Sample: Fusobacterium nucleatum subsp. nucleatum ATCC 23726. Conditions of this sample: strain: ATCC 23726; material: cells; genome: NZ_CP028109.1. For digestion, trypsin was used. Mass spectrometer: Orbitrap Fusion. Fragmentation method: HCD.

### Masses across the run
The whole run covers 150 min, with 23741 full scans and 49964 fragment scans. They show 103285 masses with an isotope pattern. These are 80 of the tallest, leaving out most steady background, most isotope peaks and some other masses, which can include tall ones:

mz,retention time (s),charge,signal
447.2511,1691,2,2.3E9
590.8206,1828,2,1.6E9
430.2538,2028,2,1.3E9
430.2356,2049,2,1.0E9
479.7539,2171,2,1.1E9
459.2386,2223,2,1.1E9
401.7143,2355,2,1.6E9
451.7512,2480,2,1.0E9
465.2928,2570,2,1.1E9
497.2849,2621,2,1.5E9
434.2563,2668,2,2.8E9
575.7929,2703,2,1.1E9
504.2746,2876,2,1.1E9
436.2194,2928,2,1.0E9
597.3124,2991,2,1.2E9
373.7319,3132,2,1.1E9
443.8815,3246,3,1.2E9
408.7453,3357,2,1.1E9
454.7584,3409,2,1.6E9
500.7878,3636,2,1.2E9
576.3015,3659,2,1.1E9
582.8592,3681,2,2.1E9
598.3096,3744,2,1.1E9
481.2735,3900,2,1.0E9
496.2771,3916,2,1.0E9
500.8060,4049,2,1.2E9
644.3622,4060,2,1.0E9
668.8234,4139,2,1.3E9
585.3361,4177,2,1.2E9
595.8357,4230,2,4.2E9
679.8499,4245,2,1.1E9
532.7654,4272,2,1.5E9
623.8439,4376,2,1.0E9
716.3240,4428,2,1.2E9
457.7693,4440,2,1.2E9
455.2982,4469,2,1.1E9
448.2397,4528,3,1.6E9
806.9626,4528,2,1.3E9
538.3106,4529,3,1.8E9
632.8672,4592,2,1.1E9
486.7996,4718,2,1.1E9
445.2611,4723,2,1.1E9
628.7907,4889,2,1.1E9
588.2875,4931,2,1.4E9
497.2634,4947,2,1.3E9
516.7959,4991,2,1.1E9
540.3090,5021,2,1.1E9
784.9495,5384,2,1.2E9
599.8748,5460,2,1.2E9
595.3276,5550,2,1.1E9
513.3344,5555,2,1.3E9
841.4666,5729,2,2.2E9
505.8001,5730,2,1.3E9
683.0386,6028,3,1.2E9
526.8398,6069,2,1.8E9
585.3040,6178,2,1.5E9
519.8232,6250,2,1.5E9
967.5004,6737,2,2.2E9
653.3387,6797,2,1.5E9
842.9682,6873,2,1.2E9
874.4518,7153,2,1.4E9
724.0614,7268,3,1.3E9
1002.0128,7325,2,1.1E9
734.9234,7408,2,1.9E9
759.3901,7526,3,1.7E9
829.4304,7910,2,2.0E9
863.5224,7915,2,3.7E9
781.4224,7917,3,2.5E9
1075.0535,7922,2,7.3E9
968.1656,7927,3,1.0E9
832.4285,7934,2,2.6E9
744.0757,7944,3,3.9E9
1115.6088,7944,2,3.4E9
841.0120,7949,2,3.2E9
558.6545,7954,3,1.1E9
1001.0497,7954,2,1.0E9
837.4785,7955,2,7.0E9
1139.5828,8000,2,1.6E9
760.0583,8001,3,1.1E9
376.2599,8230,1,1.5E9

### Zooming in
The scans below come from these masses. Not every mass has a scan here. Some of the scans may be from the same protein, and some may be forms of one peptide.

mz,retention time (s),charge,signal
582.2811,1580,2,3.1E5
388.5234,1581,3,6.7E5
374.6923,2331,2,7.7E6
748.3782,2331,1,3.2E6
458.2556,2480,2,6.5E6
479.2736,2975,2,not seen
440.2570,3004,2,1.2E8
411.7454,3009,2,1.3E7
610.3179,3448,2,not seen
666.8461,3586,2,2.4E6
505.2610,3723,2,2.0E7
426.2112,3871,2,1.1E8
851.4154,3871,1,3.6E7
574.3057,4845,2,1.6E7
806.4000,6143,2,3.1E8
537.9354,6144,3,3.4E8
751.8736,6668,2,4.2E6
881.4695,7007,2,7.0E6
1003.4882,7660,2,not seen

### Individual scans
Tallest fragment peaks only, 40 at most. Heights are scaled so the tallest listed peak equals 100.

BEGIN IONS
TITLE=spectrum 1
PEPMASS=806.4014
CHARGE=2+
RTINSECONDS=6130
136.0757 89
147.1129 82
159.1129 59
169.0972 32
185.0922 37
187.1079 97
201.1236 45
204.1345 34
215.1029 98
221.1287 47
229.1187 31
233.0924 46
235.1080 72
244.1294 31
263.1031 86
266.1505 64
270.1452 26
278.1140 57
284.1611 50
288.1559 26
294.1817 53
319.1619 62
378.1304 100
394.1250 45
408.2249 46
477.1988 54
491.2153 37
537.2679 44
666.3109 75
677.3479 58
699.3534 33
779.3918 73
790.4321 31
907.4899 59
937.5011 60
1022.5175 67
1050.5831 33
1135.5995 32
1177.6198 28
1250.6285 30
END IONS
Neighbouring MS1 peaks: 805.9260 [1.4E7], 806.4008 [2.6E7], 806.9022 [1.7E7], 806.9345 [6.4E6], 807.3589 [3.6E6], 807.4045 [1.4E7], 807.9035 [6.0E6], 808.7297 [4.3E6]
Assignment: VDFDLDKIEENFK
Confidence in the match: 99%
Not ruled out: n/a
Source protein: Large ribosomal subunit protein uL1 (rplA, Q8RHI3)
What each peak is: int DFD (378.13) | b2 (215.10) | a2 (187.11) | y1 (147.11) | y5 (666.31) | y6 (779.39) | y8 (1022.52) | y7 (907.49) | b4 (477.20) | y2 (294.18) | y3 (408.22) | y4 (537.27) | int DFDL (491.22) | y11^2+ (699.35) | y9 (1135.60) | y10 (1250.63)

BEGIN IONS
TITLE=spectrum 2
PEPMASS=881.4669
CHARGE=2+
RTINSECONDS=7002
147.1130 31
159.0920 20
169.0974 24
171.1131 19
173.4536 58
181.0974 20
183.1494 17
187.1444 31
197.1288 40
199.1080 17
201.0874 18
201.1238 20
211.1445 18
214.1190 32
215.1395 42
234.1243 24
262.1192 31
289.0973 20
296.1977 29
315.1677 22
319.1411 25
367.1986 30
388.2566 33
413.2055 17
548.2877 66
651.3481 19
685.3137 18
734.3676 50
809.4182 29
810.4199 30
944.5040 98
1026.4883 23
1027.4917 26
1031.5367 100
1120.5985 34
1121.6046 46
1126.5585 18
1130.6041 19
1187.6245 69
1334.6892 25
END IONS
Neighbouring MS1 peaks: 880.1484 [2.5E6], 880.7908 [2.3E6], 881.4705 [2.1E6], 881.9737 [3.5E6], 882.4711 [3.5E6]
Assignment: LTVNFGVSPLWC(+57.02)GALK
Confidence in the match: 90%
Not ruled out: n/a
Source protein: DUF4304 domain-containing protein (HMPREF0397_1691, D5REQ6)
What each peak is: y9 (1031.54) | y8 (944.50) | y11 (1187.62) | y5 (548.29) | y6 (734.37) | b2 (215.14) | b2-18 (197.13) | y4 (388.26) | int VN (214.12) | int NF (262.12) | y1 (147.11) | a2 (187.14) | b3-18 (296.20) | int NFG (319.14) | y12 (1334.69) | int NF-28 (234.12) | int TVN (315.17) | int C(+57.02)GA (289.10) | imm(W) (159.09) | int TV (201.12) | y10 (1130.60) | int PL (211.14) | int PLWC(+57.02)GA (685.31) | int PL-28 (183.15)

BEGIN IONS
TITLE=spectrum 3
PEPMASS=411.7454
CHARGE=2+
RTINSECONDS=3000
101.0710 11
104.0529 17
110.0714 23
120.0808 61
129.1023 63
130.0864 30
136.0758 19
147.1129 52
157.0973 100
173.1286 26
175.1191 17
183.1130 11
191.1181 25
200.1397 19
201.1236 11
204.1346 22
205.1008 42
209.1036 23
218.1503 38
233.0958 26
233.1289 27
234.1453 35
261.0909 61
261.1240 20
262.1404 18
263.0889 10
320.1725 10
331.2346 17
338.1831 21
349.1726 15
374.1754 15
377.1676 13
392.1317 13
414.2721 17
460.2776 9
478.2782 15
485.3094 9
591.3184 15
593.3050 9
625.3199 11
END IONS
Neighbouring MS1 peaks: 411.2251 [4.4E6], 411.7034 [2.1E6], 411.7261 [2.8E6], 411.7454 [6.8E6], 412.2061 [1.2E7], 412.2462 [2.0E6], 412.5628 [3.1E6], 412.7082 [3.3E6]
Assignment: SIHAPIGK
Confidence in the match: 98%
Not ruled out: n/a
Source protein: Large ribosomal subunit protein uL1 (rplA, Q8RHI3)
What each peak is: y1-18 (129.10) | y1 (147.11) | y1-17 (130.09) | a2 (173.13) | imm(H) (110.07) | y2 (204.13) | b3 (338.18) | y4 (414.27) | b2 (201.12) | b2-18 (183.11) | b3-18 (320.17) | y5 (485.31)

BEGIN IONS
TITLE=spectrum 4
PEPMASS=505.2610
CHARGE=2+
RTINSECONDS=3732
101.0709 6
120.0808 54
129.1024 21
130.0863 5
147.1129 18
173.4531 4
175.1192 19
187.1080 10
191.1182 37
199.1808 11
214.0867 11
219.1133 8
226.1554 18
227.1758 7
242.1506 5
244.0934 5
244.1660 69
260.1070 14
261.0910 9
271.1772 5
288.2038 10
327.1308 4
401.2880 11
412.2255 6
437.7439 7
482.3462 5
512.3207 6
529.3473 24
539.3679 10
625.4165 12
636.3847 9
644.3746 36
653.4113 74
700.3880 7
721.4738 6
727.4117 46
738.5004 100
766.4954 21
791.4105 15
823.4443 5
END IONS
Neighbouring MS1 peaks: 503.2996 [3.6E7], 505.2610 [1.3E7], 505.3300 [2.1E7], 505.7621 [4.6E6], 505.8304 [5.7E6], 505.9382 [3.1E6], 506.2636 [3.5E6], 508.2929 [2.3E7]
Assignment: AFM(+15.99)DQIIR
Confidence in the match: 99%
Not ruled out: n/a
Source protein: Large ribosomal subunit protein uL1 (rplA, Q8RHI3)
What each peak is: imm(F) (120.08) | y6-64 (727.41) | a2 (191.12) | y5 (644.37) | y4 (529.35) | y1 (175.12) | y6 (791.41) | y3 (401.29) | y2 (288.20) | b2 (219.11) | imm(Q) (101.07) | y4-17 (512.32) | y2-17 (271.18)

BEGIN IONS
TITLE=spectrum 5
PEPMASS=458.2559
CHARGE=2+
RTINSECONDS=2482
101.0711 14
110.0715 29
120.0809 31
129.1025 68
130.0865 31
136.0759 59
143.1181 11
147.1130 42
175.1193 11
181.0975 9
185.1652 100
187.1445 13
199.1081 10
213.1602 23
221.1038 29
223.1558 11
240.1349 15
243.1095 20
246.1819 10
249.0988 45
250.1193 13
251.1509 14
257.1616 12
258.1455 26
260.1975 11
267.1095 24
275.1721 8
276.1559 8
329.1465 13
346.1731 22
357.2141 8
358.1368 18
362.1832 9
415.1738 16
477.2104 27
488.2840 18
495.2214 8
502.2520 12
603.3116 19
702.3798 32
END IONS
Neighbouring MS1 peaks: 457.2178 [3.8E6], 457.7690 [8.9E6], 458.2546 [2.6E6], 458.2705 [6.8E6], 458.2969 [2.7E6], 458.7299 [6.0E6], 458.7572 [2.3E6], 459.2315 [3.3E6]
Assignment: NYHILQK
Confidence in the match: 98%
Not ruled out: n/a
Source protein: Rad50/SbcC-type AAA domain-containing protein (HMPREF0397_1221, D5RDD6)
What each peak is: y1-18 (129.10) | imm(Y) (136.08) | y1 (147.11) | y1-17 (130.09) | imm(H) (110.07) | y2-17 (258.15) | b3 (415.17) | imm(Q) (101.07) | a2 (250.12) | y2-18 (257.16) | y2 (275.17)

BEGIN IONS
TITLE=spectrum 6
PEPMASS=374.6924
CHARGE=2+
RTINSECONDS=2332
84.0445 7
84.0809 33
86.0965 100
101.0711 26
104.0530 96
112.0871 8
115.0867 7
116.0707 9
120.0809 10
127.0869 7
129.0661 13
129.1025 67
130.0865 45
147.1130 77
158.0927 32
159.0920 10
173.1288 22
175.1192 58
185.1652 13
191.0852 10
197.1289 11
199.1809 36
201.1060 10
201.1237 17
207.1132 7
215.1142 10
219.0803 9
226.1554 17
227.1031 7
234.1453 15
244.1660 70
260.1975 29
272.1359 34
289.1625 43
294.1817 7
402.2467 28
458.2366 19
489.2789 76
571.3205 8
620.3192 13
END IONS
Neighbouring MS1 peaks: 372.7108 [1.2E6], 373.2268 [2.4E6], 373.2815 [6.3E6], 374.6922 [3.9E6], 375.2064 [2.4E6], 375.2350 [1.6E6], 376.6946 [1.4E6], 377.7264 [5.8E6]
Assignment: GAMSIGGR
Confidence in the match: 99%
Not ruled out: n/a
Source protein: DUF4304 domain-containing protein (HMPREF0397_1691, D5REQ6)
What each peak is: imm(L/I) (86.10) | imm(M) (104.05) | y5 (489.28) | y1 (175.12) | y3 (289.16) | y3-17 (272.14) | y1-17 (158.09) | y4 (402.25) | a2 (101.07) | int SI-28 (173.13) | int SI (201.12) | y6 (620.32) | b2 (129.07) | y2-17 (215.11) | int MS-28 (191.09) | int MS (219.08) | imm(R-17) (112.09)

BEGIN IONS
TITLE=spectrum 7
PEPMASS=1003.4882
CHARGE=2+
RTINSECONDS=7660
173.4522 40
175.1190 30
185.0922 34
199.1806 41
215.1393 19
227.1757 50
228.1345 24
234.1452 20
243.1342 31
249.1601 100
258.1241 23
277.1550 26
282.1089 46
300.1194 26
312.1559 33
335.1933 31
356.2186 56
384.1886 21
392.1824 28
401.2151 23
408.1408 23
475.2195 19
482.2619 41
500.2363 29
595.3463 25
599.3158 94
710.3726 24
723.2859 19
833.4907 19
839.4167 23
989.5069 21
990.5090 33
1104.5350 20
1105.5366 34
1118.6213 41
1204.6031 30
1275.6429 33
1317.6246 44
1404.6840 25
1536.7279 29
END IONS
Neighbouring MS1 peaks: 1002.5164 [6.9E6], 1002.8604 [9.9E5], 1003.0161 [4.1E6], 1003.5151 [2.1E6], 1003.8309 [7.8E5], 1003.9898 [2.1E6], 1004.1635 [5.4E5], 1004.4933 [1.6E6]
Assignment: YIDPSISDIYEDIFTSK
Confidence in the match: 99%
Not ruled out: n/a
Source protein: Rad50/SbcC-type AAA domain-containing protein (HMPREF0397_1221, D5RDD6)
What each peak is: a2 (249.16) | int DPS-18 (282.11) | y11 (1317.62) | y4 (482.26) | y3 (335.19) | int PSISD (500.24) | b3 (392.18) | int DPS (300.12) | b2 (277.16) | y5 (595.35) | y6 (710.37) | y7 (839.42) | int YED (408.14) | y2 (234.15)
Looks chimeric with: ILELMEAVDNYIPTPER/2 at m/z 1002.01, with y1 (175.12) | b2 (227.18) | b3 (356.22) | y3 (401.22) | y5 (599.32) | y8 (989.51) | y9 (1104.54)

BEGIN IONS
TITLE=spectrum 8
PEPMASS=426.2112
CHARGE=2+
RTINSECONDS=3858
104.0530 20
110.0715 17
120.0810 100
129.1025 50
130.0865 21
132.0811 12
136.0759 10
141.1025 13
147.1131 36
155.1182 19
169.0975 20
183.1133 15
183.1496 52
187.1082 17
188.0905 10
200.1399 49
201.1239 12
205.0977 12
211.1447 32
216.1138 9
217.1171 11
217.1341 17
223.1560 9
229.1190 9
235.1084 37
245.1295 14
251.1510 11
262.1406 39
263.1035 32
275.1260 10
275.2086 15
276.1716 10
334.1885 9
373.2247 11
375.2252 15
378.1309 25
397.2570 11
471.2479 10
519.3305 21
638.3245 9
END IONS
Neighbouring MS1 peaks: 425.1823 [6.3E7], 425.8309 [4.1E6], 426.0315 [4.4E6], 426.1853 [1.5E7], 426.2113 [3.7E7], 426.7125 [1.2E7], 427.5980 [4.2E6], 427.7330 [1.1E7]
Against scan 1, the neutral mass is about 760.38 Da lighter. The peaks in common include scan 1's y1. Shifted by that mass: scan 1's y8 to 262.14 (y2 here), y9 to 375.23 (y3 here).
Assignment: VDFDLDK
Confidence in the match: 90%
Not ruled out: n/a
Source protein: Large ribosomal subunit protein uL1 (rplA, Q8RHI3)
What each peak is: imm(F) (120.08) | y1-18 (129.10) | y2 (262.14) | y1 (147.11) | int DFD (378.13) | y1-17 (130.09) | a2 (187.11) | y3 (375.23)

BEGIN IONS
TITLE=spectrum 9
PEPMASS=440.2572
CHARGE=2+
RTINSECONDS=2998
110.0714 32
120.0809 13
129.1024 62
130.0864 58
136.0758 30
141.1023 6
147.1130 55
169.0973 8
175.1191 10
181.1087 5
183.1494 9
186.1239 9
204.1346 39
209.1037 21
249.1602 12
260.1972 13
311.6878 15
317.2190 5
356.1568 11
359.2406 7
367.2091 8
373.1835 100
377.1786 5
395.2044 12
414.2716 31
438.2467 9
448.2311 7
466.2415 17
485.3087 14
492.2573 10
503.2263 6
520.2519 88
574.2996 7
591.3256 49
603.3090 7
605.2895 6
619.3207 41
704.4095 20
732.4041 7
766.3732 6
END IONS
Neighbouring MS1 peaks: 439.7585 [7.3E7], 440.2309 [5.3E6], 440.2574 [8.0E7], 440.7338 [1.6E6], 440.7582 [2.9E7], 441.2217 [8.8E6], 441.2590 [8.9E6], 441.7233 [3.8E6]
Compared with scan 3, the neutral mass is about 57.02 Da heavier. Recurring here: scan 3's y1, y2, y4 and y5. Moved by the same mass: that scan's b3 to 395.20 (b4 here).
Assignment: GSIHAPIGK
Confidence in the match: 99%
Not ruled out: n/a
Source protein: Large ribosomal subunit protein uL1 (rplA, Q8RHI3)
What each peak is: y1-18 (129.10) | y1-17 (130.09) | y1 (147.11) | y2 (204.13) | imm(H) (110.07) | y4 (414.27) | b5 (466.24) | y6^2+ (311.69) | y5 (485.31) | b4 (395.20) | y2-18 (186.12) | a5 (438.25) | a4 (367.21) | b5-18 (448.23) | y3 (317.22)

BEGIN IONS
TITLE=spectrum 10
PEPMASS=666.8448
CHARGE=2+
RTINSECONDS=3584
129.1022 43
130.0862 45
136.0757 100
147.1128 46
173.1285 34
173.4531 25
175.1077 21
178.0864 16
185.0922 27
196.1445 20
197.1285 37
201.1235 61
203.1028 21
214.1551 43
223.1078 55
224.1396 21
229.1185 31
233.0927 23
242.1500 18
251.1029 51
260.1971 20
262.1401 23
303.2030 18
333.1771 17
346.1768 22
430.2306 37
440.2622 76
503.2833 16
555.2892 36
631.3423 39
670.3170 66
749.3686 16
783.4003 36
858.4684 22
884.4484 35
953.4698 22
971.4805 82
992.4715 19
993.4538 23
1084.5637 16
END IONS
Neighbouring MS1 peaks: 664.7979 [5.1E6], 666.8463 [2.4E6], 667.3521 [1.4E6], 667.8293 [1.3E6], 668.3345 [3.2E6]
Assignment: QLVEQNETMLK
Confidence in the match: 90%
Not ruled out: n/a
Source protein: Rad50/SbcC-type AAA domain-containing protein (HMPREF0397_1221, D5RDD6)
What each peak is: y1 (147.11) | y1-17 (130.09) | a2 (214.16) | y1-18 (129.10) | b2-18 (224.14) | y2 (260.20) | y8 (992.47) | b2 (242.15)
Looks chimeric with: TTTTANIGAGLADK/2 at m/z 667.35, with b2 (203.10) | y2 (262.14) | y3 (333.18) | y5 (503.28) | y7 (631.34) | y9 (858.47)

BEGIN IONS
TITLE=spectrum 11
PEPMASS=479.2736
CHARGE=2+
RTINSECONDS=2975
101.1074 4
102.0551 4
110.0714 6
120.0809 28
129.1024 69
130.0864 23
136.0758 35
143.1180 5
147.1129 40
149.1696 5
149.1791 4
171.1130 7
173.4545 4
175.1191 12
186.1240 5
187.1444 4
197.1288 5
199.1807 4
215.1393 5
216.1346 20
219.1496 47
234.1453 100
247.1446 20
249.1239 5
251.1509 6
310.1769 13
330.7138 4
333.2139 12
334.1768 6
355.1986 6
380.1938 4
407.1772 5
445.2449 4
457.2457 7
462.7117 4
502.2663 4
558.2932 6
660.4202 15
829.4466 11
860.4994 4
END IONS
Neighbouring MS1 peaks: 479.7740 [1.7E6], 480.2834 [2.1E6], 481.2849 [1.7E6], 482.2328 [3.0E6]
Assignment: KGTITFYK
Confidence in the match: 99%
Not ruled out: n/a
Source protein: DUF4304 domain-containing protein (HMPREF0397_1691, D5REQ6)
What each peak is: y1-18 (129.10) | y1 (147.11) | imm(Y) (136.08) | imm(F) (120.08) | y1-17 (130.09) | y2 (310.18) | y7 (829.45) | y3 (457.25) | y4 (558.29) | b2 (186.12) | a1 (101.11)

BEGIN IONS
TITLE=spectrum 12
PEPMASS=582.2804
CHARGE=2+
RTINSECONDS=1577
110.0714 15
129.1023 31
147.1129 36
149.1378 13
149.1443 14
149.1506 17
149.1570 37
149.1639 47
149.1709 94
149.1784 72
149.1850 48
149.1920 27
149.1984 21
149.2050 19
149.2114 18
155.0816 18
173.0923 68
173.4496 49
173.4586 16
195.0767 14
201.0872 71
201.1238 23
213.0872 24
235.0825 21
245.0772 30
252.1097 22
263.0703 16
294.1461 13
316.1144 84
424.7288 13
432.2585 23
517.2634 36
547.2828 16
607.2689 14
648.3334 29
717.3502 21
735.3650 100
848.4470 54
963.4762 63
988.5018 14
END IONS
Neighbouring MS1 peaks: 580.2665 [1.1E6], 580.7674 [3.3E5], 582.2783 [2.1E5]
Assignment: AEDLSTDREK
Confidence in the match: 99%
Not ruled out: n/a
Source protein: Rad50/SbcC-type AAA domain-containing protein (HMPREF0397_1221, D5RDD6)
What each peak is: y6 (735.37) | b3 (316.11) | b2 (201.09) | a2 (173.09) | y8 (963.48) | y7 (848.45) | y1 (147.11) | y1-18 (129.10) | int ED (245.08) | y5 (648.33) | y3 (432.26) | int LS (201.12) | y6-18 (717.35) | y4 (547.28) | y7^2+ (424.73)

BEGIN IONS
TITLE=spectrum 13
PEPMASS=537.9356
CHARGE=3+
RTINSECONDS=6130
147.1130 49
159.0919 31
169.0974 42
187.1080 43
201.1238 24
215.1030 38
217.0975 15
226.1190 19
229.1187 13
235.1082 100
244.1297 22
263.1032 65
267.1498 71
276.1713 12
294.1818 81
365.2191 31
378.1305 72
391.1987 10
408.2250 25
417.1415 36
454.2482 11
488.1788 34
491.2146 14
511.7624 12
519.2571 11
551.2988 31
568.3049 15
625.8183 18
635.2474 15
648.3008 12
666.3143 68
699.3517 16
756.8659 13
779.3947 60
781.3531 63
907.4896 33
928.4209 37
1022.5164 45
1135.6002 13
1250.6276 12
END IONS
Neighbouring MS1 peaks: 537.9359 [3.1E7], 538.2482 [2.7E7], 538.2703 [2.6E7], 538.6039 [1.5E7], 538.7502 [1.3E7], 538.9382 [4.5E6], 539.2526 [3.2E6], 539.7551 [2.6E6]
Same neutral mass as scan 1, in a different charge state and at about the same time. Recurring here: scan 1's y3, y5, y6, y7, y8, y9, y10 and y11^2+.
Assignment: VDFDLDKIEENFK
Confidence in the match: 99%
Not ruled out: n/a
Source protein: Large ribosomal subunit protein uL1 (rplA, Q8RHI3)
What each peak is: int DF-28 (235.11) | y2 (294.18) | int DFD (378.13) | y5 (666.31) | int DF (263.10) | y6 (779.39) | y1 (147.11) | y8 (1022.52) | a2 (187.11) | b2 (215.10) | y7 (907.49) | y3 (408.23) | int DL-28 (201.12) | int DK (244.13) | y10^2+ (625.82) | y11^2+ (699.35) | y9^2+ (568.30) | int DFDL (491.21) | y12^2+ (756.87) | int DL (229.12) | y9 (1135.60) | y2-18 (276.17) | y5-18 (648.30) | y8^2+ (511.76) | y10 (1250.63) | y7^2+ (454.25) | y4-18 (519.26) | y3-17 (391.20)
Looks chimeric with: FFDDWAFK/2 at m/z 538.25, with y3 (365.22) | y4 (551.30) | y6 (781.35) | y7 (928.42)

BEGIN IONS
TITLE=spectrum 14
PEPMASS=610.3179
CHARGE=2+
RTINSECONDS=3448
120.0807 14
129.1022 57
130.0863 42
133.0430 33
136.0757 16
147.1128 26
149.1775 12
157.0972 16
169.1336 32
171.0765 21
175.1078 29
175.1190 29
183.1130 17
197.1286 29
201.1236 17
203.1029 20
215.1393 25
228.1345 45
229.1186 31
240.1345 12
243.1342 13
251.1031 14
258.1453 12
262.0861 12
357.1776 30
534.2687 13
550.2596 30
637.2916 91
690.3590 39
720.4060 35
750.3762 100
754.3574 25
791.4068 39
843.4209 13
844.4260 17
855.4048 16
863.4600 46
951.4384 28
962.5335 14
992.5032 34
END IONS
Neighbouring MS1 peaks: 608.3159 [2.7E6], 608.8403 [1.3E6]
Assignment: GAVEILSSSNSR
Confidence in the match: 99%
Not ruled out: n/a
Source protein: Rad50/SbcC-type AAA domain-containing protein (HMPREF0397_1221, D5RDD6)
What each peak is: y7 (750.38) | y6 (637.29) | y8 (863.46) | b3 (228.13) | y9 (992.50) | y5 (550.26) | b4 (357.18) | y1 (175.12)

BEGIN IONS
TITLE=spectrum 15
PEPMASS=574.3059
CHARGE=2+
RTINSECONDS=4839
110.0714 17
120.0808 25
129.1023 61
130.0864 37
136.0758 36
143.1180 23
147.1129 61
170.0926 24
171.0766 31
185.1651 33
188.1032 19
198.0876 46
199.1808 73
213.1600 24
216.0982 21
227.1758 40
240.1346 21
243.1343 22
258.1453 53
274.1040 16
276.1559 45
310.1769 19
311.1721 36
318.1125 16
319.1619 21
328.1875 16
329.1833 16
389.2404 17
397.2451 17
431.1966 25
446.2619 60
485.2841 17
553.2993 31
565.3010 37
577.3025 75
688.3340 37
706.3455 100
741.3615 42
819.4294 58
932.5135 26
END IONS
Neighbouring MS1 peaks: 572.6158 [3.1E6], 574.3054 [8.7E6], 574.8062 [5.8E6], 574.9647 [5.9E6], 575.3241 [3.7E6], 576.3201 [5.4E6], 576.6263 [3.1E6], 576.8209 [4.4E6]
Assignment: QSLIEMGLEK
Confidence in the match: 99%
Not ruled out: n/a
Source protein: DUF4304 domain-containing protein (HMPREF0397_1691, D5REQ6)
What each peak is: y6 (706.35) | y5 (577.30) | int LI-28 (199.18) | y1 (147.11) | y1-18 (129.10) | y4 (446.26) | y7 (819.43) | y2-18 (258.15) | b2-18 (198.09) | y2 (276.16) | b7-18 (741.36) | int LI (227.18) | p-18^2+ (565.30) | y6-18 (688.33) | y1-17 (130.09) | b3-18 (311.17) | b5-18 (553.30) | y8 (932.51) | int IEMG (431.20) | int IE (243.13) | b2 (216.10) | a2 (188.10) | y3 (389.24) | int EMG (318.11) | b3 (329.18)

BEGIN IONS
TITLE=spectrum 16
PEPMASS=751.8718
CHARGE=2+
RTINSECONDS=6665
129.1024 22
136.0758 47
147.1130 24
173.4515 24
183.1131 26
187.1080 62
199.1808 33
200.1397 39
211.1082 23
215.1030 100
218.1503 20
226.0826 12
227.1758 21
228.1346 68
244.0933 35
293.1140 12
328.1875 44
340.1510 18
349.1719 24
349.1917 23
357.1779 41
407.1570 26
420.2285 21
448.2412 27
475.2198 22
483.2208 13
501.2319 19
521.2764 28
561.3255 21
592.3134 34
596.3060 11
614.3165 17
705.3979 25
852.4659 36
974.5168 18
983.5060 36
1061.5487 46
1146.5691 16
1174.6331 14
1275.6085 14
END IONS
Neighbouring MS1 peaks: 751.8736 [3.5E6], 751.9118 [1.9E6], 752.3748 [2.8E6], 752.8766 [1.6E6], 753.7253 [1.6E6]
Assignment: INEYMFLATAMAK
Confidence in the match: 99%
Not ruled out: n/a
Source protein: DUF4304 domain-containing protein (HMPREF0397_1691, D5REQ6)
What each peak is: b2 (228.13) | imm(Y) (136.08) | b3 (357.18) | a2 (200.14) | y8 (852.47) | y9 (983.51) | int NE (244.09) | y6 (592.31) | y5 (521.28) | int NEY (407.16) | y7 (705.40) | y1 (147.11) | y3 (349.19) | b2-17 (211.11) | y1-18 (129.10) | y4 (420.23) | y2 (218.15) | b3-17 (340.15) | y10 (1146.57) | y11 (1275.61) | int EY (293.11) | int NE-18 (226.08)
Looks chimeric with: DVLLSGGDALLVSDK/2 at m/z 751.41, with b2 (215.10) | b3 (328.19) | y3 (349.17) | y4 (448.24) | y5 (561.33) | y10 (974.52) | y11 (1061.55) | y12 (1174.63)

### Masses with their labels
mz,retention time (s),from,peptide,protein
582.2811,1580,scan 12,AEDLSTDREK,Rad50/SbcC-type AAA domain-containing protein (D5RDD6)
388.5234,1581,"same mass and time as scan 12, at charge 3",AEDLSTDREK,Rad50/SbcC-type AAA domain-containing protein (D5RDD6)
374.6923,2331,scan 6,GAMSIGGR,DUF4304 domain-containing protein (D5REQ6)
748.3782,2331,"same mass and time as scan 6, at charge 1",GAMSIGGR,DUF4304 domain-containing protein (D5REQ6)
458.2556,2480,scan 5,NYHILQK,Rad50/SbcC-type AAA domain-containing protein (D5RDD6)
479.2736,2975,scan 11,KGTITFYK,DUF4304 domain-containing protein (D5REQ6)
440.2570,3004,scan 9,GSIHAPIGK,rplA
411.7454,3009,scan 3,SIHAPIGK,rplA
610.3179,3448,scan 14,GAVEILSSSNSR,Rad50/SbcC-type AAA domain-containing protein (D5RDD6)
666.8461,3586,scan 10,QLVEQNETMLK,Rad50/SbcC-type AAA domain-containing protein (D5RDD6)
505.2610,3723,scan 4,AFM(+15.99)DQIIR,rplA
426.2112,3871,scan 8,VDFDLDK,rplA
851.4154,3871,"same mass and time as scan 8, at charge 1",VDFDLDK,rplA
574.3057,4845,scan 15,QSLIEMGLEK,DUF4304 domain-containing protein (D5REQ6)
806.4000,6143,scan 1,VDFDLDKIEENFK,rplA
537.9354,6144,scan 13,VDFDLDKIEENFK,rplA
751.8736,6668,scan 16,INEYMFLATAMAK,DUF4304 domain-containing protein (D5REQ6)
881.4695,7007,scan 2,LTVNFGVSPLWC(+57.02)GALK,DUF4304 domain-containing protein (D5REQ6)
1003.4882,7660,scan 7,YIDPSISDIYEDIFTSK,Rad50/SbcC-type AAA domain-containing protein (D5RDD6)

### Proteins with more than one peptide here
- Scans 1, 3, 4, 8, 9 and 13: 5 peptides of Large ribosomal subunit protein uL1 (rplA, Q8RHI3). These scans cover residues 170-199 of its 235 residues.
- Scans 2, 6, 11, 15 and 16: 5 peptides of DUF4304 domain-containing protein (HMPREF0397_1691, D5REQ6). These scans cover residues 33-40, 59-82, 146-158 and 222-231 of its 235 residues.
- Scans 5, 7, 10, 12 and 14: 5 peptides of Rad50/SbcC-type AAA domain-containing protein (HMPREF0397_1221, D5RDD6). These scans cover residues 205-216, 377-387, 406-422, 459-468 and 511-517 of its 534 residues.